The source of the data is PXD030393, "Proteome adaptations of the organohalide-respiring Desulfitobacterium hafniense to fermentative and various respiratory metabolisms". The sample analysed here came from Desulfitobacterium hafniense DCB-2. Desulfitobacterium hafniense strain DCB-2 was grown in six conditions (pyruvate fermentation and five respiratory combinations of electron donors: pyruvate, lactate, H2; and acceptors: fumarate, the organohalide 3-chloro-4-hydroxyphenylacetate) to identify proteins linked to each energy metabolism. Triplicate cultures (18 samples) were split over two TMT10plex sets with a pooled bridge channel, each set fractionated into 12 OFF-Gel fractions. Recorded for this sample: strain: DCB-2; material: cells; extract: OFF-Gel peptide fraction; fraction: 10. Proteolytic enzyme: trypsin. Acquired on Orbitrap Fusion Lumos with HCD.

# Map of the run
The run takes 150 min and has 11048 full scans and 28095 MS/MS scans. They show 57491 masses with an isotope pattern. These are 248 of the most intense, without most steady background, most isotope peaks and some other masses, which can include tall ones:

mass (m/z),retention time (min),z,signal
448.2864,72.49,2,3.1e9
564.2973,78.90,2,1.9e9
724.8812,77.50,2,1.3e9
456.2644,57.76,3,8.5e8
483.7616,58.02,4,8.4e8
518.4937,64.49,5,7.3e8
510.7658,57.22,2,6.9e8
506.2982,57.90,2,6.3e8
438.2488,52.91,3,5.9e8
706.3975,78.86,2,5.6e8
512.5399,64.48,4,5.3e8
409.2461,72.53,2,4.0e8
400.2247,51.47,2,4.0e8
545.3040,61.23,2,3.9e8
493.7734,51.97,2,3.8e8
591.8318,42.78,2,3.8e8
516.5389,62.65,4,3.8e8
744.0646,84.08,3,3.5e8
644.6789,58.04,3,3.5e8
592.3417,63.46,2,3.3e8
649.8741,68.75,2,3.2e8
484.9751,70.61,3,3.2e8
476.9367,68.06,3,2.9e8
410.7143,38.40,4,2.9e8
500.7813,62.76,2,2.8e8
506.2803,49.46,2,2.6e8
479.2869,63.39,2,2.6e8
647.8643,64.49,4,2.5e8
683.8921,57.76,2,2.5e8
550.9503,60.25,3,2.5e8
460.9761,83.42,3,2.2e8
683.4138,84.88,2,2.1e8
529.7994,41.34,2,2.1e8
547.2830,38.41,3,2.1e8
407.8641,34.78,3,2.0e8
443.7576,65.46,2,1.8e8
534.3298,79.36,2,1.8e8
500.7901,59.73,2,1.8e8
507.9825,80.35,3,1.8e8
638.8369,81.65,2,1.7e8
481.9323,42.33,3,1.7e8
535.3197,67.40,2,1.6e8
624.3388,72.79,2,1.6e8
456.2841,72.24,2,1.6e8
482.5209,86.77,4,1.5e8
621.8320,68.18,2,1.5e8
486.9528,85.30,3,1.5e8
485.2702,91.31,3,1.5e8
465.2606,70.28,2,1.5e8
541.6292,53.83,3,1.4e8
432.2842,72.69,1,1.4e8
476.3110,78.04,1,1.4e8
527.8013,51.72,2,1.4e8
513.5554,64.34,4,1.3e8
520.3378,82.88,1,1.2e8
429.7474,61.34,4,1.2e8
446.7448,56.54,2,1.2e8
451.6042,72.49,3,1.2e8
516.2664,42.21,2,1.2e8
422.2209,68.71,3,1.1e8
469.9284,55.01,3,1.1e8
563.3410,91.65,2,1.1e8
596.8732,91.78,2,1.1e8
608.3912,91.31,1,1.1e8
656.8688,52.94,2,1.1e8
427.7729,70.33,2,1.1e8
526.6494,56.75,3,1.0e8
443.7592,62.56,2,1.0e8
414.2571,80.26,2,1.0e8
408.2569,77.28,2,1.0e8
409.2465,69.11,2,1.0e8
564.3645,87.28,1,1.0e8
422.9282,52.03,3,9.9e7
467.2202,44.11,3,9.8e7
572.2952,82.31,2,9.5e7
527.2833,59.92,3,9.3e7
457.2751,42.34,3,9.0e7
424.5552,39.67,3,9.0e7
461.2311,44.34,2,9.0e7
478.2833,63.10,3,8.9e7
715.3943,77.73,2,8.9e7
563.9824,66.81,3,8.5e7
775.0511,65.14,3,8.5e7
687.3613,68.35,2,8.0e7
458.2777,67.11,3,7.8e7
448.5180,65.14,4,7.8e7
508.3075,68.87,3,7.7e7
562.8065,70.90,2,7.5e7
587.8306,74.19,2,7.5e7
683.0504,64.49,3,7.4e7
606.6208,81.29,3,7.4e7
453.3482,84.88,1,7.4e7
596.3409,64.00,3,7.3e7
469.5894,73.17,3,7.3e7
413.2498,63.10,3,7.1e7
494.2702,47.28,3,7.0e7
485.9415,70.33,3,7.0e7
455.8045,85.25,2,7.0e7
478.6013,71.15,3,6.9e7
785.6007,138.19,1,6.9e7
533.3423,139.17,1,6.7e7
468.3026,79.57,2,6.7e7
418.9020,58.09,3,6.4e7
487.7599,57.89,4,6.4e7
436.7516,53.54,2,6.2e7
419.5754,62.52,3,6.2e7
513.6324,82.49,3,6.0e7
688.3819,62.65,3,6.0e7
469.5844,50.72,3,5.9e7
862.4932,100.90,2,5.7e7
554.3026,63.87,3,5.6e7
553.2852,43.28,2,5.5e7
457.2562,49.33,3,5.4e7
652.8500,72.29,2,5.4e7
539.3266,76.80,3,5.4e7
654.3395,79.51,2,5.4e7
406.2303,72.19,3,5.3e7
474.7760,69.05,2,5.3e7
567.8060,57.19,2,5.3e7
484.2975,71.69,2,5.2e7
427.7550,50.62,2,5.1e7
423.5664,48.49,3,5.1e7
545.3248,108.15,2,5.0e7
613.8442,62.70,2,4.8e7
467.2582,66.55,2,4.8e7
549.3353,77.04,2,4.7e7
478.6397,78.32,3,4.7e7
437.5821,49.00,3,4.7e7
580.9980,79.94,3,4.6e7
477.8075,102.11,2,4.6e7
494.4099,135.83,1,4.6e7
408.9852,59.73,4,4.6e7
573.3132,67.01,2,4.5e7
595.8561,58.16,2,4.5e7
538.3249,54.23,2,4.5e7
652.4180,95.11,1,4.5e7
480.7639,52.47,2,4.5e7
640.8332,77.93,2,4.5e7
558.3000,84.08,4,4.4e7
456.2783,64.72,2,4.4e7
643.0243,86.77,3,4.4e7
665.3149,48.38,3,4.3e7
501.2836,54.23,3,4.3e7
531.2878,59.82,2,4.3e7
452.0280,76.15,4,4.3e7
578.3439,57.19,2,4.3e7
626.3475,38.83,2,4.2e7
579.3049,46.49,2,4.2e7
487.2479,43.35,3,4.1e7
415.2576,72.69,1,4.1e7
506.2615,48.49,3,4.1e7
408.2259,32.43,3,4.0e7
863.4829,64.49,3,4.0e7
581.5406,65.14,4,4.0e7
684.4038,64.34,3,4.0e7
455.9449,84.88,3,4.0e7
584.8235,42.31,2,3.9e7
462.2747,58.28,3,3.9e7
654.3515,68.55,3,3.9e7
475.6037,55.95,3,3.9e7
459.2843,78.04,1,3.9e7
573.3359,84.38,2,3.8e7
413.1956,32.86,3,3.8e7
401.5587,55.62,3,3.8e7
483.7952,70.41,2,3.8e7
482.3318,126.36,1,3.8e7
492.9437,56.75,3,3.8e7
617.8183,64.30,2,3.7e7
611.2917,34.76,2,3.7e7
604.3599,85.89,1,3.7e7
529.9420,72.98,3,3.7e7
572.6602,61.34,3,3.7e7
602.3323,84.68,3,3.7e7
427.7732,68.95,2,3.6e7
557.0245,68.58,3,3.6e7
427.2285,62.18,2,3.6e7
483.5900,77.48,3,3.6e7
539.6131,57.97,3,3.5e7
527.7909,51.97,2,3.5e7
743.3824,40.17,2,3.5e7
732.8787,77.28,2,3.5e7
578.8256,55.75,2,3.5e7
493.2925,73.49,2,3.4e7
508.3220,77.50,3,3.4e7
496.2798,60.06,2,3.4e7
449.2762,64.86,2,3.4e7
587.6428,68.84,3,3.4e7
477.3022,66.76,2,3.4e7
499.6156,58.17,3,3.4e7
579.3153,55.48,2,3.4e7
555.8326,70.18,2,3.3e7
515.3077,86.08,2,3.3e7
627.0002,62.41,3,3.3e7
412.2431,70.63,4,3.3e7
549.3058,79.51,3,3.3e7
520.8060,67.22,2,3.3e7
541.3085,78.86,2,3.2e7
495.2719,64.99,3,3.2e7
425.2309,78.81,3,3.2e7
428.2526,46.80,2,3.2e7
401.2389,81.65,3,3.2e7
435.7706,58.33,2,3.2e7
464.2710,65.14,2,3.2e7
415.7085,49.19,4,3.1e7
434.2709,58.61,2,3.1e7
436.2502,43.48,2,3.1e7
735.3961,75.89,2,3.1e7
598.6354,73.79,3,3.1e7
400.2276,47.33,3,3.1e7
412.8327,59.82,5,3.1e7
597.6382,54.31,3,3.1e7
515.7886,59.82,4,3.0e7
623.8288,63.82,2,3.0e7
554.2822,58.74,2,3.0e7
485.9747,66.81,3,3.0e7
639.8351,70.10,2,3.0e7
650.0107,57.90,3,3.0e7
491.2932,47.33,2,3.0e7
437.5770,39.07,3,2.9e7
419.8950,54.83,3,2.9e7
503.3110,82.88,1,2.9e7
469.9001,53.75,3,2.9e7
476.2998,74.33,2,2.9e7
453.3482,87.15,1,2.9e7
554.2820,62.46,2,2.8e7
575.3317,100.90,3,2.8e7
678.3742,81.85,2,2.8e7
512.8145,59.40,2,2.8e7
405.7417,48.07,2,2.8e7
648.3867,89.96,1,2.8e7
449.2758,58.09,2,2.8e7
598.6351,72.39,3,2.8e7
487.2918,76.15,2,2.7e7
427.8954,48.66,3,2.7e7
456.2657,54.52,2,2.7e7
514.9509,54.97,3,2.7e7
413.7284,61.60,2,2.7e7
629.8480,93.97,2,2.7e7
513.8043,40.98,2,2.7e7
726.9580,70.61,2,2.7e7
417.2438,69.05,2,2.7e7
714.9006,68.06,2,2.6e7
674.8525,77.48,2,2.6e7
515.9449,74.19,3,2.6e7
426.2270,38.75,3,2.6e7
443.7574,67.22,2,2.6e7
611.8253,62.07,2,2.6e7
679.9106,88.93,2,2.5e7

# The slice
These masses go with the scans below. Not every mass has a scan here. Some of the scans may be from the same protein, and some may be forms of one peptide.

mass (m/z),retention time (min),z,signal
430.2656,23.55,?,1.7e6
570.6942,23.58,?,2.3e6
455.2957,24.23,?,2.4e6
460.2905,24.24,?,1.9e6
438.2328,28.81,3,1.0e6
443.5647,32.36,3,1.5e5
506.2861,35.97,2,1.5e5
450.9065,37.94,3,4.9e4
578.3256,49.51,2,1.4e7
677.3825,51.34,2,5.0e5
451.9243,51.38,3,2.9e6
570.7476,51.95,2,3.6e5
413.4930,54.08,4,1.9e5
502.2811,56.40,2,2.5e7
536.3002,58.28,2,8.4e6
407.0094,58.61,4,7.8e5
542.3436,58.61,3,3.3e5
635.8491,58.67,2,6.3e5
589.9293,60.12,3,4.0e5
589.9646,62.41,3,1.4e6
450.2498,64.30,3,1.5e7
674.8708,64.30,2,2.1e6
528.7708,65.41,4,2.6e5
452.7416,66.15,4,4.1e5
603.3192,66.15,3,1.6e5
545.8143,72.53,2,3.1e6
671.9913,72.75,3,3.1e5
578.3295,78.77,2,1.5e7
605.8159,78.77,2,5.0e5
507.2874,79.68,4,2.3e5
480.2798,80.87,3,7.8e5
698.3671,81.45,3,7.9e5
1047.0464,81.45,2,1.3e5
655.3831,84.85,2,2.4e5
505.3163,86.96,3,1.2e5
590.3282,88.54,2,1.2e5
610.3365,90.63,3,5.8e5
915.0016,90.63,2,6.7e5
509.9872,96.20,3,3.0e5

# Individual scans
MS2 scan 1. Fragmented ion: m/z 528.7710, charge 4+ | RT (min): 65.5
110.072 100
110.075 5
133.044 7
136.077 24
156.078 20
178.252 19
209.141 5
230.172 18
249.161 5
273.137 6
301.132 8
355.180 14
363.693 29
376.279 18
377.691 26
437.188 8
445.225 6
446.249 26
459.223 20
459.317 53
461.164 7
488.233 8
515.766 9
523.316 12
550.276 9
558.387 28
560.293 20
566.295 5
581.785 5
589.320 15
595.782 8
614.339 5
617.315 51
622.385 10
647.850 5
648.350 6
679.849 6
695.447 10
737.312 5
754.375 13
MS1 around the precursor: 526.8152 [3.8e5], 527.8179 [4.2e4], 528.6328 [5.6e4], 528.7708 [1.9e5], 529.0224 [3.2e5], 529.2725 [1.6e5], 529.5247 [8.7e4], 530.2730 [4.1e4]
Annotation: H immonium 110.072, y(2)-CH4SO 459.317, b(4) 617.315, y(3)-CH4SO 558.387, b(2) 446.249, b(5)²⁺ 377.691, Y immonium 136.077, b(3) 560.293, b(6)²⁺ 459.223, y(1) 376.279, cleaved tag 230.172, a(4) 589.320, b(5) 754.375, y(2) 523.316, y(4)-CH4SO 695.447, y(3) 622.385, b(7)²⁺ 515.766, b(8)²⁺ 595.782, internal HY 301.132, internal YLC(cam) 437.188, C(cam) immonium 133.044, internal C(cam)YH 461.164, y(8)-CH4SO²⁺ 13C 648.350, y(8)²⁺ 679.849, internal HY-CO 273.137, y(8)-CH4SO²⁺ 647.850
Peptide matches:
* (tmt)-TDNGHYLC(cam)YHVM(ox)K(tmt) | confident, 99%

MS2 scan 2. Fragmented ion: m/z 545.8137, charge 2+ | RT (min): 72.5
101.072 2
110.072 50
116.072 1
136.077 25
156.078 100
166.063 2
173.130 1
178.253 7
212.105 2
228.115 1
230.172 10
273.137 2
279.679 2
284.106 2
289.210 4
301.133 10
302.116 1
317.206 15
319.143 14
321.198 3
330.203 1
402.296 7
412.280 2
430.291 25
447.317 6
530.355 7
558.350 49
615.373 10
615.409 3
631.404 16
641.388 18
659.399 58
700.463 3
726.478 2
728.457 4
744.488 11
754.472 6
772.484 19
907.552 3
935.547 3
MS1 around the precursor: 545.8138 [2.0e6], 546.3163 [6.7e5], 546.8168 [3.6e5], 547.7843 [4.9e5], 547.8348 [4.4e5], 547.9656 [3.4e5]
Annotation: y(1) 156.078, b(4) 659.399, H immonium 110.072, b(3) 558.350, Y immonium 136.077, b(2) 430.291, b(5) 772.484, b(4)-H2O 641.388, a(4) 631.404, b(1) 317.206, y(2) 319.143, a(5) 744.488, cleaved tag 230.172, y(2)-H2O 301.133, a(2) 402.296, a(3) 530.355, b(5)-H2O 754.472, a(1) 289.210, b(6) 935.547, a(6) 907.552, b(2)-H2O 412.280, Q immonium 101.072
Peptide matches:
* (tmt)-SIQTLYH | confident, 99%

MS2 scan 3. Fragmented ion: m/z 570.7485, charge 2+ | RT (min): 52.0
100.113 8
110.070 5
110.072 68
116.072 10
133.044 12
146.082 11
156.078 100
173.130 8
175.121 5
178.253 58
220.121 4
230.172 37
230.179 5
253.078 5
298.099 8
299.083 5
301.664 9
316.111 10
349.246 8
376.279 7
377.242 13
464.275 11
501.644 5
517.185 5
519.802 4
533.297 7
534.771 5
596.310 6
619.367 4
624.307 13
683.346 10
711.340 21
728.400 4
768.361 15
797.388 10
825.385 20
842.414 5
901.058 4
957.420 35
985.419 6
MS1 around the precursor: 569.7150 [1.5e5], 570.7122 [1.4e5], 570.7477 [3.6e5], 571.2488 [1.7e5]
Annotation: y(1) 156.078, H immonium 110.072, cleaved tag 230.172, a(7) 957.420, b(4) 711.340, b(6) 825.385, b(5) 768.361, b(1) 377.242, b(3) 624.307, C(cam) immonium 133.044, b(2) 464.275, a(6) 797.388, y(2) 316.111, a(4) 683.346, a(1) 349.246, y(2)-H2O 298.099, b(7) 985.419, a(3) 596.310, y(5) 517.185
Peptide matches:
* (tmt)-FSC(cam)SGGC(cam)H | confident, 99%

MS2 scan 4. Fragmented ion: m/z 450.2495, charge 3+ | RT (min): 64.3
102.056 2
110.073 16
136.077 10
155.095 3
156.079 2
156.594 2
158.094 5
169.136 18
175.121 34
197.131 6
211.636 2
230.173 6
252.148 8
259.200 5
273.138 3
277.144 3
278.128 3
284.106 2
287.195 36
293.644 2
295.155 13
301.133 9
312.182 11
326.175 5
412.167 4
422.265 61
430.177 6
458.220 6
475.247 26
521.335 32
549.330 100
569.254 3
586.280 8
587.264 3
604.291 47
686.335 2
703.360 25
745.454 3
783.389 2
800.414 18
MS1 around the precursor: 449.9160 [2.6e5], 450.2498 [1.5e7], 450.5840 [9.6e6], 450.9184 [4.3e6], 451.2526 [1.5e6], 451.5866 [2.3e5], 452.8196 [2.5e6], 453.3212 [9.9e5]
Annotation: b(3) 549.330, a(2) 422.265, y(4) 604.291, b(1) 287.195, y(1) 175.121, a(3) 521.335, y(3) 475.247, y(5) 703.360, internal VP-CO 169.136, y(6) 800.414, H immonium 110.073, y(2)-NH3 295.155, y(2) 312.182, Y immonium 136.077, internal YH 301.133, y(4)-H2O 586.280, internal VP 197.131, y(3)-NH3 458.220, internal EYH 430.177, cleaved tag 230.173, y(1)-NH3 158.094, a(1) 259.200, internal PVE 326.175, internal EYH-H2O 412.167, y(4)-NH3 587.264, internal YH-CO 273.138, b(5) 745.454, y(4)-H2O²⁺ 293.644, y(5)-NH3 686.335, E immonium 102.056, y(6)-NH3 783.389, y(2)²⁺ 156.594
Peptide matches:
* (tmt)-GYVPVEYHR | confident, 99%

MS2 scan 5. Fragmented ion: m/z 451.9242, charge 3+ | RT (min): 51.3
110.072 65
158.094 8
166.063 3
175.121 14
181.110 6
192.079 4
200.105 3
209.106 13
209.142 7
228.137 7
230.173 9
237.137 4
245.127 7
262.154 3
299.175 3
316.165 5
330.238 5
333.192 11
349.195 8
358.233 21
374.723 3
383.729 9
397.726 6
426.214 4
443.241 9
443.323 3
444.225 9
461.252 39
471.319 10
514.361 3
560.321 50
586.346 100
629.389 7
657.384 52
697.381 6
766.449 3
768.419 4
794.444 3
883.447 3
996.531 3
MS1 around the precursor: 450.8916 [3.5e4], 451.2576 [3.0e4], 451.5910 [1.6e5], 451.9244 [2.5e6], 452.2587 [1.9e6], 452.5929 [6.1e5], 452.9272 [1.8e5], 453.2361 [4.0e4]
Annotation: b(3) 586.346, H immonium 110.072, b(4) 657.384, y(5) 560.321, y(4) 461.252, b(1) 358.233, y(1) 175.121, internal AH 209.106, y(3) 333.192, b(2) 471.319, y(4)-NH3 444.225, cleaved tag 230.173, y(4)-H2O 443.241, y(6)²⁺ 349.195, y(1)-NH3 158.094, y(2)-NH3 245.127, a(4) 629.389, internal HV-CO 209.142, internal VQ 228.137, b(5)²⁺ 397.726, internal AH-CO 181.110, y(6) 697.381, a(1) 330.238, y(3)-NH3 316.165, y(7) 768.419, internal HV 237.137, y(2) 262.154, b(5) 794.444, y(8) 883.447, internal QA 200.105, a(5) 766.449, internal VQA 299.175, y(9) 996.531, a(2) 443.323
Peptide matches:
* (tmt)-QLDAHVQASR | confident, 99%

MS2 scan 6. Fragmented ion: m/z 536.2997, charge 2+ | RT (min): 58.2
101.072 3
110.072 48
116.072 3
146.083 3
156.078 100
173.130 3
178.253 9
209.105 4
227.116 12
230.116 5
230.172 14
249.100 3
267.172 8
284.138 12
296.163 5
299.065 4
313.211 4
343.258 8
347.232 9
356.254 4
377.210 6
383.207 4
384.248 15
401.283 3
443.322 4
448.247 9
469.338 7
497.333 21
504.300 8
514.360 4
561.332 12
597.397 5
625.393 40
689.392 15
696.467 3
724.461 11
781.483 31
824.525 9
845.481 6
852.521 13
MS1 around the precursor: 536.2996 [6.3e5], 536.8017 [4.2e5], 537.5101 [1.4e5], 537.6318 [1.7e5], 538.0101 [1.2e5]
Annotation: y(1) 156.078, H immonium 110.072, b(4)-CH4SO 625.393, b(6)-CH4SO 781.483, b(3)-CH4SO 497.333, b(2)-CH4SO 384.248, b(4) 689.392, cleaved tag 230.172, b(7)-CH4SO 852.521, b(3) 561.332, y(2) 227.116, y(3) 284.138, b(5)-CH4SO 724.461, b(2) 448.247, p-CH4SO²⁺ 504.300, b(6) 845.481, b(1) 377.210, y(4) 383.207, y(2)-H2O 209.105, Q immonium 101.072
Peptide matches:
* (tmt)-M(ox)AIQVGAH | confident, 99%

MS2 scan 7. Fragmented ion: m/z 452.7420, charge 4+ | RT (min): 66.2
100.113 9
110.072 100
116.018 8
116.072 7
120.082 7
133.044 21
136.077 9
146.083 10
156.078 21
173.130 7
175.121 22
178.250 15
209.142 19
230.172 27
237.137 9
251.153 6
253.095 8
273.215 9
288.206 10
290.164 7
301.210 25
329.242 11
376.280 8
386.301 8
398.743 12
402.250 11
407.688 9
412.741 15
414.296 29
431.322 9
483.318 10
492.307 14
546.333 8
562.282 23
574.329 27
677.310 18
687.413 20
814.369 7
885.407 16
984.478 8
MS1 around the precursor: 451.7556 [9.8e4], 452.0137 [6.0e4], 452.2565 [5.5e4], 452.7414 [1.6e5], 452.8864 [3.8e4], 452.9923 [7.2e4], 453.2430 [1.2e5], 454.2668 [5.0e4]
Annotation: H immonium 110.072, b(2) 414.296, b(3) 574.329, cleaved tag 230.172, b(1) 301.210, y(4) 562.282, y(1) 175.121, C(cam) immonium 133.044, b(4) 687.413, internal HV-CO 209.142, y(5) 677.310, y(7) 885.407, b(5)²⁺ 412.741, y(3) 402.250, y(2) 288.206, y(6)²⁺ 407.688, a(1) 273.215, internal HV 237.137, y(8) 984.478, a(2) 386.301, a(3) 546.333, internal HD 253.095, y(6) 814.369, internal LH 251.153
Peptide matches:
* (tmt)-AIC(cam)LHVAHDC(cam)NLR | confident, 99%

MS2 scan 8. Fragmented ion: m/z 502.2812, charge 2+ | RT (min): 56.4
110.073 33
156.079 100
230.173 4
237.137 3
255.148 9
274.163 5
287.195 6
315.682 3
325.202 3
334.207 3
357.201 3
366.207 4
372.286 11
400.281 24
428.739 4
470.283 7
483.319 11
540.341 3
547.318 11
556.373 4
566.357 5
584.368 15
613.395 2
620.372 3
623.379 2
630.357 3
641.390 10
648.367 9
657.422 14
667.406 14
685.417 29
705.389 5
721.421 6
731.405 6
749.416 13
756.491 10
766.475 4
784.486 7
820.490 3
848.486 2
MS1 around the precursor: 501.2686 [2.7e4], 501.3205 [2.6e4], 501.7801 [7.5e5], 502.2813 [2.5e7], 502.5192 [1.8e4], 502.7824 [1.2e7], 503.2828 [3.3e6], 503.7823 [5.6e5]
Annotation: y(1) 156.079, H immonium 110.073, b(5)-CH4SO 685.417, b(2) 400.281, b(4)-CH4SO 584.368, b(5) 749.416, b(3)-CH4SO 483.319, b(3) 547.318, a(2) 372.286, b(4) 648.367, y(2) 255.148, p-CH4SO²⁺ 470.283, b(6)-CH4SO 784.486, b(5)-H2O 731.405, b(1) 287.195, a(5) 721.421, cleaved tag 230.173, y(2)-H2O 237.137, a(6) 820.490, a(4) 620.372, b(4)-H2O 630.357, b(6) 848.486
Peptide matches:
* (tmt)-GLM(ox)TTVH | confident, 99%

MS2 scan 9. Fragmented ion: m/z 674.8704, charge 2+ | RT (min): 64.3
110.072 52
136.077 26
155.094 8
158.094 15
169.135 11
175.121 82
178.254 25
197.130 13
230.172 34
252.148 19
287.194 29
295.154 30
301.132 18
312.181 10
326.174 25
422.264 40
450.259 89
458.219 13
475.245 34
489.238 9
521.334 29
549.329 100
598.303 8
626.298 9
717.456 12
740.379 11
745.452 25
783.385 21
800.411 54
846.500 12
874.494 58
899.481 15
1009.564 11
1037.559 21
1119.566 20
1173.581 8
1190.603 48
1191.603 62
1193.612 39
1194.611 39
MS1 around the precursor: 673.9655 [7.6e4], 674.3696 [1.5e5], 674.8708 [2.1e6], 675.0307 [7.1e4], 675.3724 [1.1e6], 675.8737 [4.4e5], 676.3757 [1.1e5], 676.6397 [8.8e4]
Same neutral mass as scan 4, in a different charge state and at about the same time. Recurring here: scan 4's b(1), b(3), b(5), y(1), y(2), y(3) and y(6).
Annotation: b(3) 549.329, b(2) 450.259, y(1) 175.121, b(6) 874.494, y(6) 800.411, H immonium 110.072, a(2) 422.264, y(3) 475.245, cleaved tag 230.172, y(2)-NH3 295.154, b(1) 287.194, a(3) 521.334, Y immonium 136.077, b(5) 745.452, internal PVE 326.174, y(6)-NH3 783.385, b(7) 1037.559, internal YH 301.132, y(1)-NH3 158.094, y(7) 899.481, internal VP 197.130, y(3)-NH3 458.219, a(6) 846.500, a(5) 717.456, internal VP-CO 169.135, a(7) 1009.564, y(2) 312.181, internal PVEYH 626.298, internal PVEY 489.238
Peptide matches:
* (tmt)-GYVPVEYHR | confident, 99%

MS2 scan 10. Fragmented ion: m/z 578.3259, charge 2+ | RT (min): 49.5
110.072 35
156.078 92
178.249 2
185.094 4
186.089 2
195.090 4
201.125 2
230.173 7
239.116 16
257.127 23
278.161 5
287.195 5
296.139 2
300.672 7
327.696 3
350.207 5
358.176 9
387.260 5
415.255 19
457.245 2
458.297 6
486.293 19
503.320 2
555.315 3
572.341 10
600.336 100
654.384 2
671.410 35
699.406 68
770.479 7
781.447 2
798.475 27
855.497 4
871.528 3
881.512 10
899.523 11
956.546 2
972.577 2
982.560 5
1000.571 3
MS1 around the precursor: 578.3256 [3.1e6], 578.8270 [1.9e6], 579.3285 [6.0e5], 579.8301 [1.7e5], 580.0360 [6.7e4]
Annotation: b(4) 600.336, y(1) 156.078, b(5) 699.406, H immonium 110.072, a(5) 671.410, b(6) 798.475, y(2) 257.127, b(3) 486.293, b(2) 415.255, y(2)-H2O 239.116, b(7) 899.523, b(7)-H2O 881.512, a(4) 572.341, y(3) 358.176, cleaved tag 230.173, a(6) 770.479, a(3) 458.297, a(2) 387.260, b(8)-H2O 982.560, b(1) 287.195, a(7) 871.528, b(8) 1000.571, y(4) 457.245, a(8) 972.577, b(6)-NH3 781.447, internal AN 186.089, internal VT 201.125
Peptide matches:
* (tmt)-GQANVVTTH | confident, 99%

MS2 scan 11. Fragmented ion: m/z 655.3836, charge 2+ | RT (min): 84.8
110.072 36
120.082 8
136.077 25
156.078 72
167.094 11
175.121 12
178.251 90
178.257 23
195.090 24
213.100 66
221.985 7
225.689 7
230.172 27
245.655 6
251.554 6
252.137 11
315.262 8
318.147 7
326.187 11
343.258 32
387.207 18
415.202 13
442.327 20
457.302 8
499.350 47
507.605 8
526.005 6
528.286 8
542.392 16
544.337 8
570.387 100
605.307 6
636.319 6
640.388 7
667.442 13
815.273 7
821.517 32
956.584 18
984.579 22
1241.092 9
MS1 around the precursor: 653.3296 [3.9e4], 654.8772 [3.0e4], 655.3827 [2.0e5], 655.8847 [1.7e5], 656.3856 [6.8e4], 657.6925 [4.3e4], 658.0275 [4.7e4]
Annotation: b(4) 570.387, y(1) 156.078, y(2) 213.100, b(3) 499.350, H immonium 110.072, b(7) 821.517, b(1) 343.258, cleaved tag 230.172, Y immonium 136.077, y(2)-H2O 195.090, b(8) 984.579, b(2) 442.327, a(8) 956.584, a(4) 542.392, internal PPGY 415.202, b(5) 667.442, internal PPG 252.137, y(3) 326.187, a(1) 315.262, internal PPGYI 528.286, internal PGY 318.147
Peptide matches:
* (tmt)-LVGAPPGYIGH | confident, 99%

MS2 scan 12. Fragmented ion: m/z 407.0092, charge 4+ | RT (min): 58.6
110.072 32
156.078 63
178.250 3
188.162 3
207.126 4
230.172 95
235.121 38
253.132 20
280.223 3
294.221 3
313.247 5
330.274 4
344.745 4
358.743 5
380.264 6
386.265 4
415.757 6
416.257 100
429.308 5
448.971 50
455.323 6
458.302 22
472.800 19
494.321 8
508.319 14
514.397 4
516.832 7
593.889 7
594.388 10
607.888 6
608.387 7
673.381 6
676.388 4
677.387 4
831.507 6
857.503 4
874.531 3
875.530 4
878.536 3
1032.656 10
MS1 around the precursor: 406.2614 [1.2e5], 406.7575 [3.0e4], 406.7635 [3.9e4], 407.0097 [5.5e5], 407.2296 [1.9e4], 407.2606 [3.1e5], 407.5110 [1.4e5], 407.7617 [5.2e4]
Annotation: b(3)²⁺ 416.257, cleaved tag 230.172, y(1) 156.078, y(2)-H2O 235.121, H immonium 110.072, b(6)³⁺ 458.302, y(2) 253.132, b(4)²⁺ 472.800, b(5)²⁺ 508.319, b(3) 831.507, internal K(tmt)P 455.323, b(2)²⁺ 358.743, internal AK(tmt) 429.308, b(1)²⁺ 294.221
Peptide matches:
* (tmt)-K(tmt)EDLAK(tmt)PH | confident, 99%

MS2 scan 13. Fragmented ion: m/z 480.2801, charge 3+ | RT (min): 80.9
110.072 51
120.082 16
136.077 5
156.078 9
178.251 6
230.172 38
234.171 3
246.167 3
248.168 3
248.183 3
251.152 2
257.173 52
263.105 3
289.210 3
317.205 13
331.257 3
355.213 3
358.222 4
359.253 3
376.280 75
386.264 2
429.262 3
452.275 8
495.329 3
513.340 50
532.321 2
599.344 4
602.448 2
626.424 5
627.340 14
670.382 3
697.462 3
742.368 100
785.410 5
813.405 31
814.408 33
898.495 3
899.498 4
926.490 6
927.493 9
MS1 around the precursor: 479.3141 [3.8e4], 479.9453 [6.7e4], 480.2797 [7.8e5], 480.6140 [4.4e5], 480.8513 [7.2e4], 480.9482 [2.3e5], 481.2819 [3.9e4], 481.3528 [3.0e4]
Annotation: b(4) 742.368, y(1) 376.280, y(2)²⁺ 257.173, H immonium 110.072, y(2) 513.340, cleaved tag 230.172, b(5) 813.405, F immonium 120.082, b(3) 627.340, b(1) 317.205, a(2) 452.275, b(6) 926.490, Y immonium 136.077, a(5) 785.410, y(3) 626.424, a(3) 599.344, internal FD 263.105, a(1) 289.210, a(6) 898.495, y(1)-NH3 359.253, y(2)-H2O 495.329, y(4) 697.462, internal LH 251.152
Peptide matches:
* (tmt)-SYFDALHK(tmt) | confident, 99%

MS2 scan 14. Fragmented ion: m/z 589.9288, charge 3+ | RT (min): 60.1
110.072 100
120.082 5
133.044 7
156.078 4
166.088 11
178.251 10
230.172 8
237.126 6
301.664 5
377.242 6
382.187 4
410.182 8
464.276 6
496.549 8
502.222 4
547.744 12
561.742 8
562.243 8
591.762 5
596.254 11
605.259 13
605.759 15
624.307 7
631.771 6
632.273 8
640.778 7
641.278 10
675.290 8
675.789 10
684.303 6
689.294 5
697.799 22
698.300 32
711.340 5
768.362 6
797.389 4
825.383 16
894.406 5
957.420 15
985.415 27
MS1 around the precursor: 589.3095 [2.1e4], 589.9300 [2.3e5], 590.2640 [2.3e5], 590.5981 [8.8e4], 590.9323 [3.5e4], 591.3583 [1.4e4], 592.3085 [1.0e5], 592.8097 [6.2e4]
Relative to scan 3, the neutral mass is about 627.28 Da heavier. The peaks in common include scan 3's b(1), b(2), b(3), b(4), b(5), b(6) and b(7).
Annotation: H immonium 110.072, b(11)²⁺ 13C 698.300, b(7) 985.415, b(11)²⁺ 697.799, b(6) 825.383, a(7) 957.420, b(9)²⁺ 13C 605.759, b(9)²⁺ 605.259, y(1) 166.088, b(9)-H2O²⁺ 596.254, b(10)²⁺ 13C 641.278, b(8)²⁺ 13C 562.243, b(8)²⁺ 561.742, cleaved tag 230.172, b(10)-H2O²⁺ 13C 632.273, internal HSAN 410.182, C(cam) immonium 133.044, b(10)²⁺ 640.778, b(3) 624.307, b(10)-H2O²⁺ 631.771, b(5) 768.362, b(1) 377.242, b(2) 464.276, y(2) 237.126, b(4) 711.340, F immonium 120.082, a(6) 797.389
Peptide matches:
* (tmt)-FSC(cam)SGGC(cam)HSANHAF | confident, 99%

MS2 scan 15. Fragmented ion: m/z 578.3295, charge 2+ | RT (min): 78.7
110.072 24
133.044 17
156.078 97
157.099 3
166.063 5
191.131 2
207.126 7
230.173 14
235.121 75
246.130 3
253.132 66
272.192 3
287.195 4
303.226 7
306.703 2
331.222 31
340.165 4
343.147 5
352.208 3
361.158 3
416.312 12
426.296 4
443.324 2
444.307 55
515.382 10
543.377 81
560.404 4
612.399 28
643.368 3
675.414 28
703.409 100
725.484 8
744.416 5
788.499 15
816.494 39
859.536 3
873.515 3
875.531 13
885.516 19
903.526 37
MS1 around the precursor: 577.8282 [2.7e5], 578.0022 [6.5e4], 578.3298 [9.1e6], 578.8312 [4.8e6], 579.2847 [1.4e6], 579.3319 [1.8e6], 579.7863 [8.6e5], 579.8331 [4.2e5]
Annotation: b(4) 703.409, y(1) 156.078, b(3) 543.377, y(2)-H2O 235.121, y(2) 253.132, b(2) 444.307, b(5) 816.494, b(6) 903.526, b(1) 331.222, a(4) 675.414, H immonium 110.072, b(6)-H2O 885.516, C(cam) immonium 133.044, a(5) 788.499, cleaved tag 230.173, a(6) 875.531, a(2) 416.312, a(3) 515.382, a(1) 303.226, internal C(cam)LS-H2O 343.147, y(3) 340.165, b(2)-H2O 426.296, internal C(cam)LS 361.158
Peptide matches:
* (tmt)-TIVC(cam)LSPH | confident, 99%

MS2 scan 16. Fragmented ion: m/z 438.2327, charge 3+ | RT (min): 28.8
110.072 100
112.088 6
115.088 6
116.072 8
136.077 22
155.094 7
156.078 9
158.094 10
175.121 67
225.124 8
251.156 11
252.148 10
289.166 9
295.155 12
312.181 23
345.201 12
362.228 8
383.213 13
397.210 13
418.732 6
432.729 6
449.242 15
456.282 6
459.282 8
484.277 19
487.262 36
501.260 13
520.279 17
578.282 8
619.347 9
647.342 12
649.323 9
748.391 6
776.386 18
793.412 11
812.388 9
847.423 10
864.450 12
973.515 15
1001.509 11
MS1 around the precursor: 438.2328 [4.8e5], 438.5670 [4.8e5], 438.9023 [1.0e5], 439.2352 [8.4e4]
Annotation: H immonium 110.072, y(1) 175.121, y(2) 312.181, Y immonium 136.077, b(2)-NH3 484.277, b(4)-NH3 776.386, y(4) 520.279, a(6) 973.515, y(3) 449.242, b(6)²⁺ 501.260, b(4)²⁺ 397.210, b(3)-NH3 647.342, b(1) 345.201, b(5) 864.450, y(2)-NH3 295.155, b(2)²⁺ 251.156, b(6) 1001.509, b(4) 793.412, y(1)-NH3 158.094, b(5)-NH3 847.423, y(5) 649.323, y(6) 812.388, y(3)²⁺ 225.124, R-NH3 immonium 112.088, b(5)²⁺ 432.729
Peptide matches:
* (tmt)-DRYEAHHR | confident, 99%

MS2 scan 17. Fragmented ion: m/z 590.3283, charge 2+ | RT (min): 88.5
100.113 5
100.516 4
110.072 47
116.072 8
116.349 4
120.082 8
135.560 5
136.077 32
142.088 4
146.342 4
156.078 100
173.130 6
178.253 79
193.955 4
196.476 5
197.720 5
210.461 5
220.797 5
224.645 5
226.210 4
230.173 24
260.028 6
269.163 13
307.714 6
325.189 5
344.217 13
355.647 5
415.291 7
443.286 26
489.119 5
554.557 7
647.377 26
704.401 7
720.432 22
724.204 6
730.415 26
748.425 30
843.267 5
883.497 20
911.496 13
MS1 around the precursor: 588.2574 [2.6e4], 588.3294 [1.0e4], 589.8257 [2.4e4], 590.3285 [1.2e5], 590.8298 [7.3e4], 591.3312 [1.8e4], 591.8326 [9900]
Annotation: y(1) 156.078, H immonium 110.072, Y immonium 136.077, b(5) 748.425, b(4) 647.377, b(5)-H2O 730.415, b(2) 443.286, cleaved tag 230.173, a(5) 720.432, a(6) 883.497, b(1) 344.217, y(2) 269.163, b(6) 911.496, F immonium 120.082, a(2) 415.291
Peptide matches:
* (tmt)-NVFGTYLH | confident, 99%

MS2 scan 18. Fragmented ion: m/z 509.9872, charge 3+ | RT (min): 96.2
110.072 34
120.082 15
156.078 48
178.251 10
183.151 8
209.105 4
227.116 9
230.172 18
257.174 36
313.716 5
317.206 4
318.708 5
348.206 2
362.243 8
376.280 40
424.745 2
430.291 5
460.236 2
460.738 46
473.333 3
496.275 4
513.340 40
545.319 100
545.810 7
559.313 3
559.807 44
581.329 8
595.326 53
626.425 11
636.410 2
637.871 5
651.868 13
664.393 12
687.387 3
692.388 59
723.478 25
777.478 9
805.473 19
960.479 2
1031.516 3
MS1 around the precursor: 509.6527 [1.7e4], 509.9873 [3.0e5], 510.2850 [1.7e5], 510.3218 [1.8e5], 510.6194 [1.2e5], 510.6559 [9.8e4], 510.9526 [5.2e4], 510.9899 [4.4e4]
Annotation: b(3) 545.319, b(4) 692.388, y(1) 376.280, y(2) 513.340, y(2)²⁺ 257.174, H immonium 110.072, y(4) 723.478, b(5) 805.473, cleaved tag 230.172, F immonium 120.082, a(4) 664.393, y(3) 626.425, a(5) 777.478, y(4)²⁺ 362.243, y(3)²⁺ 313.716, b(2) 430.291, b(1) 317.206, internal PLH 348.206
Peptide matches:
* (tmt)-SLDFIPLHK(tmt) | confident, 99%

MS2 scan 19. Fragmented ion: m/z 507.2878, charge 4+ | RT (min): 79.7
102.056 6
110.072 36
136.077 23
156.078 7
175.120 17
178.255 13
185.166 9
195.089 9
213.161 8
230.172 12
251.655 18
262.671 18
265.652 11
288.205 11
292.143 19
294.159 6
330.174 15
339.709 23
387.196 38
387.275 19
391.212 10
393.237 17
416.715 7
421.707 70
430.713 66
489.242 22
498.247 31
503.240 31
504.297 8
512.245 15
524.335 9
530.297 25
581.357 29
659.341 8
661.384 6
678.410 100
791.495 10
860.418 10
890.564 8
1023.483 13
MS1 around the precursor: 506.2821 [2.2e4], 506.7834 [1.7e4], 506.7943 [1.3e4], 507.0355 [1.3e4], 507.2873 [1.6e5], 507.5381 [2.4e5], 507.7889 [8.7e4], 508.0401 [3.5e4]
Annotation: y(6) 678.410, b(5)-H2O²⁺ 421.707, b(5)²⁺ 430.713, b(4)²⁺ 387.196, H immonium 110.072, b(6)-H2O²⁺ 503.240, y(5) 581.357, b(2) 530.297, Y immonium 136.077, y(6)²⁺ 339.709, internal PGH 292.143, y(3) 387.275, y(4)²⁺ 262.671, y(1) 175.120, b(1) 393.237, b(3)²⁺ 330.174, b(6)²⁺ 512.245, b(6) 1023.483, cleaved tag 230.172, y(2) 288.205, b(2)²⁺ 265.652, internal PGHV 391.212, y(7) 791.495, b(5) 860.418, internal GH 195.089, y(4) 524.335, internal IV-CO 185.166, internal IV 213.161, y(8) 890.564, b(3) 659.341, internal PGHVL 504.297, internal GHV 294.159, y(6)-NH3 661.384, E immonium 102.056
Peptide matches:
* (tmt)-YHENSYIVIPGHVLR | confident, 99%

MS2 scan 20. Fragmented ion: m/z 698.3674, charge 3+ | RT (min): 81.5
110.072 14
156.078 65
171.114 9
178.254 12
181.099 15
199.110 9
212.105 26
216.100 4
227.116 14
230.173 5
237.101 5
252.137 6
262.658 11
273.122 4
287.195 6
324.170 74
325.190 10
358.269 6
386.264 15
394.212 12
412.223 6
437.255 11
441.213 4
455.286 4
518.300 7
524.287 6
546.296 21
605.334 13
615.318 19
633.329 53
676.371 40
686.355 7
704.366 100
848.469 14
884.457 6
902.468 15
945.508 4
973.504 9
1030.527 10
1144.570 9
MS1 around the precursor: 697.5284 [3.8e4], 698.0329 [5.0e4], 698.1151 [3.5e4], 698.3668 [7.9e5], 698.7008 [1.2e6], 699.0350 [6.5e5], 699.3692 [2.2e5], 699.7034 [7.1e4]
Annotation: b(5) 704.366, y(3) 324.170, y(1) 156.078, b(4) 633.329, a(5) 676.371, internal PN 212.105, b(3) 546.296, b(4)-H2O 615.318, b(2) 386.264, b(7) 902.468, internal PT-H2O 181.099, H immonium 110.072, y(2) 227.116, y(8) 848.469, a(4) 605.334, y(4) 437.255, b(9) 1030.527, internal PNL 325.190, internal PT-CO 171.114, b(10) 1144.570, b(8) 973.504, internal PT 199.110, a(3) 518.300, b(5)-H2O 686.355, b(1) 287.195, y(5) 524.287, a(2) 358.269, b(7)-H2O 884.457, internal PNLS 412.223, cleaved tag 230.173, internal NT 216.100, a(8) 945.508, internal PTAGN 441.213, internal GNT 273.122
Peptide matches:
* (tmt)-GVC(cam)SAPTAGNTPNLSLPAH | confident, 99%

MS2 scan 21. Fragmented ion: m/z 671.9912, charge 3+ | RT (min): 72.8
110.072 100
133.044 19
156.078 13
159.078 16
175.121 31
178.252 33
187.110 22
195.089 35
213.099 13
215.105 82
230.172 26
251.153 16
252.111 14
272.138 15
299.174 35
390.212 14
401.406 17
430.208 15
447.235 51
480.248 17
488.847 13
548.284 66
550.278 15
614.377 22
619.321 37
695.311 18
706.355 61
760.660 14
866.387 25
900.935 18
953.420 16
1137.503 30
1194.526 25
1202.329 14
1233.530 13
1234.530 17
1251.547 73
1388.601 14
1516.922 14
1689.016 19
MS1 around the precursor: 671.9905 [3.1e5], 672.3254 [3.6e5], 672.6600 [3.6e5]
Annotation: none made
Peptide matches: unknown

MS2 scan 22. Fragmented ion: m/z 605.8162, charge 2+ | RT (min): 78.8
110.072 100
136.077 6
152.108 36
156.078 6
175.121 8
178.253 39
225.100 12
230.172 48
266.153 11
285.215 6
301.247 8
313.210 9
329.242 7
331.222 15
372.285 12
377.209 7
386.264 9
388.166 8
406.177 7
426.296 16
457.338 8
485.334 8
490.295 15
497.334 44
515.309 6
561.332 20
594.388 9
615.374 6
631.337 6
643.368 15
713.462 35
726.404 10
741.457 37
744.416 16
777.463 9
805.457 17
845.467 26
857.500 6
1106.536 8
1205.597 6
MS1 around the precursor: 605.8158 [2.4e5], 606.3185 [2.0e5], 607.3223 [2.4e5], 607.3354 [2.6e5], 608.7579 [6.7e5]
Annotation: H immonium 110.072, cleaved tag 230.172, b(3)-CH4SO 497.334, b(5)-CH4SO 741.457, b(3) 561.332, b(5) 805.457, b(2)-CH4SO 426.296, b(2) 490.295, b(4)-CH4SO 594.388, a(5) 777.463, y(3)-H2O 388.166, b(1) 377.209, y(3) 406.177, Y immonium 136.077
Peptide matches:
* (tmt)-M(ox)IAPFHSY | tentative, 40%
* something unlisted | tentative, 60%

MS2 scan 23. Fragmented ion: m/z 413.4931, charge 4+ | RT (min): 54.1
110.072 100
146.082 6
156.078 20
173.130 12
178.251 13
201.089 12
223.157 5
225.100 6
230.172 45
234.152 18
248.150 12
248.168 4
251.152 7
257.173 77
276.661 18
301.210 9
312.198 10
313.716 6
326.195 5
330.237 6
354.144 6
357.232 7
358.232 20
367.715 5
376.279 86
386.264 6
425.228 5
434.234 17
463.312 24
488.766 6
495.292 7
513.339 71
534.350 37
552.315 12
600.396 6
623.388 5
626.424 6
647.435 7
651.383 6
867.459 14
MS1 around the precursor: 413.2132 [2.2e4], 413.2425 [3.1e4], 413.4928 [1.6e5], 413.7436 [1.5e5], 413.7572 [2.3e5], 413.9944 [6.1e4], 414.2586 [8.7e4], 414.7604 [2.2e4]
Annotation: H immonium 110.072, y(1) 376.279, cleaved tag 230.172, y(3) 534.350, y(2) 463.312, b(2) 358.232, b(4)²⁺ 276.661, b(7)²⁺ 434.234, b(7) 867.459, b(3)²⁺ 248.150, b(4) 552.315, b(1) 301.210, internal HL 251.152, b(3) 495.292, y(4) 647.435, b(5) 651.383, internal TDH 354.144, a(2) 330.237, b(5)²⁺ 326.195, y(2)-H2O²⁺ 223.157, b(6)-H2O²⁺ 367.715, a(5) 623.388, b(7)-H2O²⁺ 425.228
Peptide matches:
* (tmt)-AGHGVTDHLASK(tmt) | confident, 99%

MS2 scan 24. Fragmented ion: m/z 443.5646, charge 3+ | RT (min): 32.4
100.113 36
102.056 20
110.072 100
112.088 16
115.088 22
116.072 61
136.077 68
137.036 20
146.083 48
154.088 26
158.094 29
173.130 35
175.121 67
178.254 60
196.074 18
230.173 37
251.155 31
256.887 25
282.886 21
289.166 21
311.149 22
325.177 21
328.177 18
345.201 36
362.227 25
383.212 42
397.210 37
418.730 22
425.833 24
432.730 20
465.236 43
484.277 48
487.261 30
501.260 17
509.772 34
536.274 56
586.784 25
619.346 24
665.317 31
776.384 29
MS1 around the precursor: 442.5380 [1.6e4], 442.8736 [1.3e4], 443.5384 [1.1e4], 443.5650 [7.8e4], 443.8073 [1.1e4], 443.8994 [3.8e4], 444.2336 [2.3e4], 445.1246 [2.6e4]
Against scan 16, the neutral mass is about 16.00 Da heavier. Recurring here: that scan's b(1), b(2)²⁺, b(4)²⁺, b(5)²⁺, b(6)²⁺ and y(1). Moved by the same mass: that scan's y(2) to 328.177, y(3) to 465.236, y(4) to 536.274, y(5) to 665.317.
Annotation: H immonium 110.072, Y immonium 136.077, y(1) 175.121, y(4) 536.274, b(2)-NH3 484.277, y(3) 465.236, cleaved tag 230.173, b(4)²⁺ 397.210, b(1) 345.201, b(2)²⁺ 251.155, y(5) 665.317, y(1)-NH3 158.094, b(4)-NH3 776.384, y(2)-NH3 311.149, E immonium 102.056, b(5)²⁺ 432.730, y(2) 328.177, b(6)²⁺ 501.260, R-NH3 immonium 112.088
Peptide matches:
* (tmt)-DRYEAHH(ox)R | fairly confident, 90%

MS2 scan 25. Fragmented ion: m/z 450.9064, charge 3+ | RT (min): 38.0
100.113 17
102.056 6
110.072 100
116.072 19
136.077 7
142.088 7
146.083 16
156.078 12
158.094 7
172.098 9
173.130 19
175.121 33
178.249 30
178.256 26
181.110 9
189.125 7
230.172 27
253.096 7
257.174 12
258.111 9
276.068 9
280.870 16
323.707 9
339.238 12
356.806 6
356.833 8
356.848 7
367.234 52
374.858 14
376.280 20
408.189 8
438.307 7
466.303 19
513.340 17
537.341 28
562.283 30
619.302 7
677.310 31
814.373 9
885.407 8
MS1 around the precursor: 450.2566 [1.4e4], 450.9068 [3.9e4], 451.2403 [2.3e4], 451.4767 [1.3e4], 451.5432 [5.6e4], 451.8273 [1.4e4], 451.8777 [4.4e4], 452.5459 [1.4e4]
Compared with scan 7, the neutral mass is about 457.24 Da lighter. The peaks in common include scan 7's y(1), y(4), y(5), y(6) and y(7).
Annotation: H immonium 110.072, b(1) 367.234, y(1) 175.121, y(5) 677.310, y(4) 562.283, b(3) 537.341, cleaved tag 230.172, b(2) 466.303, a(1) 339.238, internal DC(cam) 276.068, y(6) 814.373, y(7) 885.407, a(2) 438.307, internal HD 253.096, y(1)-NH3 158.094
Peptide matches:
* (tmt)-HVAHDC(cam)NLR | confident, 99%

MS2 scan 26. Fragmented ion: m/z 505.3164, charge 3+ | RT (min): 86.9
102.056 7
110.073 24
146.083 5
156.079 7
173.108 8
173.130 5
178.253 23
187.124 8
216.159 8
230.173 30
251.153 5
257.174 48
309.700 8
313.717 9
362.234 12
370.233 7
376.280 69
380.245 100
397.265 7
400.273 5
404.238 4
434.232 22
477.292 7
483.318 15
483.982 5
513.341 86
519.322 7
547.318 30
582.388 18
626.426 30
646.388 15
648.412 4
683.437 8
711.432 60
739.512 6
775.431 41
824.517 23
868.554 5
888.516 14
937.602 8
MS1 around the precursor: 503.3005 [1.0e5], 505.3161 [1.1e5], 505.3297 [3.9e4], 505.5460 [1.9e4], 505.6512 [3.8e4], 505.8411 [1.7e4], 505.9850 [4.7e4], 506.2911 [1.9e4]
Annotation: y(2) 513.341, y(1) 376.280, b(5)-CH4SO 711.432, y(2)²⁺ 257.174, b(5) 775.431, y(3) 626.426, cleaved tag 230.173, b(3) 547.318, H immonium 110.073, b(6)-CH4SO 824.517, b(2) 434.232, b(4)-CH4SO 582.388, b(3)-CH4SO 483.318, b(4) 646.388, b(6) 888.516, y(3)²⁺ 313.717, b(7)-CH4SO 937.602, E immonium 102.056, a(3) 519.322, b(2)-CH4SO 370.233, y(4) 739.512, y(5) 868.554, internal LH 251.153, p-CH4SO³⁺ 483.982
Peptide matches:
* (tmt)-GM(ox)LVEILHK(tmt) | confident, 99%

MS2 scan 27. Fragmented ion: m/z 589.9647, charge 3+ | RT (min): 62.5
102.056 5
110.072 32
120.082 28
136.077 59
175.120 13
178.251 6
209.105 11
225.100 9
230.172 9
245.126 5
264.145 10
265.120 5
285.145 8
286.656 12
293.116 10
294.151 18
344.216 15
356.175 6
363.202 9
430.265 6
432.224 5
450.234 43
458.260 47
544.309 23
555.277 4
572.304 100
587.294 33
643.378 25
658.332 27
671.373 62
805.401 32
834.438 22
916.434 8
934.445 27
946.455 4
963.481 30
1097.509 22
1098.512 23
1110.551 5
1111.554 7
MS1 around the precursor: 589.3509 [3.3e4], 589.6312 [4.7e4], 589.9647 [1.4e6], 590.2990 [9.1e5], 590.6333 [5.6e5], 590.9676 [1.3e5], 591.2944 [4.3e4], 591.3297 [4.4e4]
Annotation: b(3) 572.304, b(4) 671.373, Y immonium 136.077, b(2) 458.260, y(4) 450.234, y(5) 587.294, H immonium 110.072, y(7) 805.401, b(6) 963.481, F immonium 120.082, y(8) 934.445, y(6) 658.332, a(4) 643.378, y(9) 13C 1098.512, a(3) 544.309, b(5) 834.438, y(9) 1097.509, y(5)²⁺ 294.151, b(1) 344.216, y(1) 175.120, internal AH 209.105, internal YE 293.116, y(3) 363.202, internal HS 225.100, cleaved tag 230.172, y(8)-H2O 916.434, y(5)-H2O²⁺ 285.145, b(7) 13C 1111.554, a(2) 430.265, internal FAH 356.175, b(7) 1110.551, internal YE-CO 265.120, y(2)-NH3 245.126, y(4)-H2O 432.224, E immonium 102.056, b(3)-NH3 555.277, b(6)-NH3 946.455
Peptide matches:
* (tmt)-NNNVYEFAHSTSR | confident, 99%

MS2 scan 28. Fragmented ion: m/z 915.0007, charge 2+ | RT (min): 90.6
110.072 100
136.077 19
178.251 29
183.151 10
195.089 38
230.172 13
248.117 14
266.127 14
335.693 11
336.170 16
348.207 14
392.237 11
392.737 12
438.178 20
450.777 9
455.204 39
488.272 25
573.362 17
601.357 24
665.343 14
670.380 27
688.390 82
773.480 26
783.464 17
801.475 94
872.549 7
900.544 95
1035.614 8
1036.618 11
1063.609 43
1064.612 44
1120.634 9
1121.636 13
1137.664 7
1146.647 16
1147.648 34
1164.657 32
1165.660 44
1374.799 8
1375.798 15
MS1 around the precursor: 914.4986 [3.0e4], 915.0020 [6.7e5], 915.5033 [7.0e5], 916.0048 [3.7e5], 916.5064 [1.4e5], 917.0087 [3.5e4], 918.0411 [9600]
Annotation: H immonium 110.072, b(7) 900.544, b(6) 801.475, b(5) 688.390, b(9) 13C 1165.660, b(8) 13C 1064.612, b(8) 1063.609, y(5) 455.204, internal HG 195.089, b(9) 1164.657, b(5)-H2O 670.380, a(6) 773.480, b(3) 488.272, b(4) 601.357, y(5)-NH3 438.178, Y immonium 136.077, b(6)-H2O 783.464, a(4) 573.362, b(9)-H2O 1146.647, internal HGA 266.127, internal PLH 348.207, y(7) 665.343, cleaved tag 230.172, b(11) 1374.799, a(8) 1035.614, a(7) 872.549
Peptide matches:
* (tmt)-GSNLSIVYTPLHGAGN | confident, 99%

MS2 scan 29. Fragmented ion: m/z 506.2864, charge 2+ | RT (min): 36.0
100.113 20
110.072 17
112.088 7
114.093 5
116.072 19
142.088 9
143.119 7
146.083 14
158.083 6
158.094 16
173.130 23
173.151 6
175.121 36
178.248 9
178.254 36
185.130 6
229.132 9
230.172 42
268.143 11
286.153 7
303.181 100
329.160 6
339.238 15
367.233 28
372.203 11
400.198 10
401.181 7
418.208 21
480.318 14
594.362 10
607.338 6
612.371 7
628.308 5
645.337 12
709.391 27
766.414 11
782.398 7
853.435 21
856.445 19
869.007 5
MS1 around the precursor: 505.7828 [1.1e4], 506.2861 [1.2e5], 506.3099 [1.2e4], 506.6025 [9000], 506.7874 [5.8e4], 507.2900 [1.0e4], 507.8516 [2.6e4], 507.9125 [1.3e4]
Annotation: y(3) 303.181, cleaved tag 230.172, y(1) 175.121, b(1) 367.233, b(4) 709.391, y(4) 418.208, H immonium 110.072, y(1)-NH3 158.094, a(1) 339.238, b(2) 480.318, y(6) 645.337, b(5) 766.414, b(3) 594.362, y(4)-H2O 400.198, y(2)-NH3 229.132, R-NH3 immonium 112.088, y(3)-NH3 286.153, y(4)-NH3 401.181, y(6)-NH3 628.308
Peptide matches:
* (tmt)-HLNN(deam)GAR | confident, 99%

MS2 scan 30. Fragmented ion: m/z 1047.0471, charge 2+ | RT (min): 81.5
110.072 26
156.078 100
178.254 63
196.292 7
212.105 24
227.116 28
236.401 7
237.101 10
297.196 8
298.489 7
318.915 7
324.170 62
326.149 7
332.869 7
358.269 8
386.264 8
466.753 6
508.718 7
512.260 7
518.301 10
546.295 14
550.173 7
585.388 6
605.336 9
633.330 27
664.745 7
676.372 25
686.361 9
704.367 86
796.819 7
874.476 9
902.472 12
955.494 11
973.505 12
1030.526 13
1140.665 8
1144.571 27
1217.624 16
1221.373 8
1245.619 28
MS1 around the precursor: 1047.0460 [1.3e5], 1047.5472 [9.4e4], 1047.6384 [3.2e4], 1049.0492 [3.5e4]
The same neutral mass as scan 20, at another charge and at about the same time. Shared peaks include that scan's b(5), b(7), b(8), b(9), b(10), y(1), y(2) and y(3).
Annotation: y(1) 156.078, b(5) 704.367, y(3) 324.170, b(11) 1245.619, y(2) 227.116, b(10) 1144.571, b(4) 633.330, H immonium 110.072, a(5) 676.372, internal PN 212.105, a(11) 1217.624, b(3) 546.295, b(9) 1030.526, b(8) 973.505, b(7) 902.472, b(8)-H2O 955.494, a(3) 518.301, b(5)-H2O 686.361, a(4) 605.336, a(7) 874.476, b(2) 386.264, a(2) 358.269, y(9)-NH3²⁺ 466.753
Peptide matches:
* (tmt)-GVC(cam)SAPTAGNTPNLSLPAH | confident, 99%

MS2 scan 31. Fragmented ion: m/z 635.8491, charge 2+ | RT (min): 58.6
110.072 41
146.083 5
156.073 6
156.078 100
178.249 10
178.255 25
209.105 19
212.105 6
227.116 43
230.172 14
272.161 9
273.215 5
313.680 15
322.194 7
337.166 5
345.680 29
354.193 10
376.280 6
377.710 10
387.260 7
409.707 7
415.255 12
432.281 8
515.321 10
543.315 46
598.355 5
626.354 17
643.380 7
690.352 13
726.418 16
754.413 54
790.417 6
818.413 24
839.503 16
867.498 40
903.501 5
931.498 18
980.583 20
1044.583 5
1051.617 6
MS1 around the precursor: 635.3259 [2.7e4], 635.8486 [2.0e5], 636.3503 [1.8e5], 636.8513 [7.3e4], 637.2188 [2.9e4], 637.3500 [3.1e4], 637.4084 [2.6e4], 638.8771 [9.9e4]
Annotation: y(1) 156.078, b(5)-CH4SO 754.413, b(3) 543.315, y(2) 227.116, H immonium 110.072, b(6)-CH4SO 867.498, b(5) 818.413, b(7)-CH4SO 980.583, y(2)-H2O 209.105, b(6) 931.498, b(4)-CH4SO 626.354, cleaved tag 230.172, b(4) 690.352, b(2) 415.255, a(3) 515.321, a(2) 387.260, y(3)-H2O 322.194, a(5) 790.417, b(8)-CH4SO 1051.617, b(7) 1044.583, a(6) 903.501, a(1) 273.215
Peptide matches:
* (tmt)-ANQM(ox)QLIAH | confident, 99%

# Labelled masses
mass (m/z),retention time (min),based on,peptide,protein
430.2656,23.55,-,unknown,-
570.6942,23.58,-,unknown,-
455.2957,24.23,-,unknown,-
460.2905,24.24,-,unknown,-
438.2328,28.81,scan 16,(tmt)-DRYEAHHR,ATPase AAA-2 domain protein (B8G1T3)
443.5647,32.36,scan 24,(tmt)-DRYEAHH(ox)R,ATPase AAA-2 domain protein (B8G1T3)
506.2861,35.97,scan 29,(tmt)-HLNN(deam)GAR,Glyceraldehyde-3-phosphate dehydrogenase (B8FX86)
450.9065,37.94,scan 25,(tmt)-HVAHDC(cam)NLR,Radical SAM domain protein (B8G0H7)
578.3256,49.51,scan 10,(tmt)-GQANVVTTH,"DNA binding domain protein, excisionase family (B8FWR4)"
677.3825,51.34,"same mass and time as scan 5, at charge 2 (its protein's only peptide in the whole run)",(tmt)-QLDAHVQASR,menE (rests on one peptide)
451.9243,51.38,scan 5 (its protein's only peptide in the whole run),(tmt)-QLDAHVQASR,menE (rests on one peptide)
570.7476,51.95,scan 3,(tmt)-FSC(cam)SGGC(cam)H,Radical SAM domain protein (B8G0H7)
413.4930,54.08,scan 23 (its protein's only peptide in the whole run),(tmt)-AGHGVTDHLASK(tmt),deoB (rests on one peptide)
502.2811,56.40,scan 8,(tmt)-GLM(ox)TTVH,Glyceraldehyde-3-phosphate dehydrogenase (B8FX86)
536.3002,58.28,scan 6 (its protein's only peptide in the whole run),(tmt)-M(ox)AIQVGAH,Alanine dehydrogenase (B8FRW7) (rests on one peptide)
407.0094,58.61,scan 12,(tmt)-K(tmt)EDLAK(tmt)PH,"DNA binding domain protein, excisionase family (B8FWR4)"
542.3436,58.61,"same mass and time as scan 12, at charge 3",(tmt)-K(tmt)EDLAK(tmt)PH,"DNA binding domain protein, excisionase family (B8FWR4)"
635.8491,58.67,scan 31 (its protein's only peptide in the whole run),(tmt)-ANQM(ox)QLIAH,CoA-binding domain protein (B8FVB8) (rests on one peptide)
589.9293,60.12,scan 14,(tmt)-FSC(cam)SGGC(cam)HSANHAF,Radical SAM domain protein (B8G0H7)
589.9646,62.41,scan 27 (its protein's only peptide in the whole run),(tmt)-NNNVYEFAHSTSR,FMN-binding domain protein (B8FXY9) (rests on one peptide)
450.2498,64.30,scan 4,(tmt)-GYVPVEYHR,GCN5-related N-acetyltransferase (B8FS49)
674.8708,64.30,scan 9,(tmt)-GYVPVEYHR,GCN5-related N-acetyltransferase (B8FS49)
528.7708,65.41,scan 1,(tmt)-TDNGHYLC(cam)YHVM(ox)K(tmt),GCN5-related N-acetyltransferase (B8FS49)
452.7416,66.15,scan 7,(tmt)-AIC(cam)LHVAHDC(cam)NLR,Radical SAM domain protein (B8G0H7)
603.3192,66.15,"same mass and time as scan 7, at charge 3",(tmt)-AIC(cam)LHVAHDC(cam)NLR,Radical SAM domain protein (B8G0H7)
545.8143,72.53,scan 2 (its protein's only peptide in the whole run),(tmt)-SIQTLYH,Stage 0 sporulation protein A homolog (B8G1V4) (rests on one peptide)
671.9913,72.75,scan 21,unknown,-
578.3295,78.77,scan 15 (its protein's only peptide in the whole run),(tmt)-TIVC(cam)LSPH,Cysteine-rich domain-containing protein (B8FYL1) (rests on one peptide)
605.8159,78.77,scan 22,(tmt)-M(ox)IAPFHSY (only a guess),"Phosphoglucomutase (B8FXC0), if the peptide is right"
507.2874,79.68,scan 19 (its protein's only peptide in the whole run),(tmt)-YHENSYIVIPGHVLR,REase associating with pPIWI RE domain-containing protein (B8FVS4) (rests on one peptide)
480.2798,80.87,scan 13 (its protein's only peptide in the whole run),(tmt)-SYFDALHK(tmt),Fumarate reductase/succinate dehydrogenase flavoprotein domain protein (B8G206) (rests on one peptide)
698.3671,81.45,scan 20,(tmt)-GVC(cam)SAPTAGNTPNLSLPAH,"DNA binding domain protein, excisionase family (B8FWR4)"
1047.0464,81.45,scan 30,(tmt)-GVC(cam)SAPTAGNTPNLSLPAH,"DNA binding domain protein, excisionase family (B8FWR4)"
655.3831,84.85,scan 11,(tmt)-LVGAPPGYIGH,ATPase AAA-2 domain protein (B8G1T3)
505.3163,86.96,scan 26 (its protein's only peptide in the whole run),(tmt)-GM(ox)LVEILHK(tmt),Stage 0 sporulation protein A homolog (B8FS97) (rests on one peptide)
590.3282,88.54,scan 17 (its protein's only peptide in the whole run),(tmt)-NVFGTYLH,gatD (rests on one peptide)
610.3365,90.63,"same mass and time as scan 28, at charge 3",(tmt)-GSNLSIVYTPLHGAGN,Phosphoglucomutase (B8FXC0)
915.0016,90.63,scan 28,(tmt)-GSNLSIVYTPLHGAGN,Phosphoglucomutase (B8FXC0)
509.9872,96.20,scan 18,(tmt)-SLDFIPLHK(tmt),"DNA binding domain protein, excisionase family (B8FWR4)"

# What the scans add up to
- Scans 1, 4 and 9: 2 peptides of GCN5-related N-acetyltransferase (Dhaf_2153, B8FS49). These scans cover residues 131-139 and 142-154 of its 166 residues.
- Scans 3, 7, 14 and 25: 4 peptides of Radical SAM domain protein (Dhaf_4919, B8G0H7). These scans cover residues 112-124 and 433-446 of its 476 residues.
- Scans 8 and 29: 2 peptides of Glyceraldehyde-3-phosphate dehydrogenase (Dhaf_2781, B8FX86). These scans cover residues 109-115 and 173-179 of its 334 residues.
- Scans 10, 12, 18, 20 and 30: 4 peptides of DNA binding domain protein, excisionase family (Dhaf_4561, B8FWR4). These scans cover residues 56-74, 146-154, 276-284 and 293-300 of its 335 residues.
- Scans 11, 16 and 24: 2 peptides of ATPase AAA-2 domain protein (Dhaf_0389, B8G1T3). These scans cover residues 364-371 and 594-604 of its 826 residues.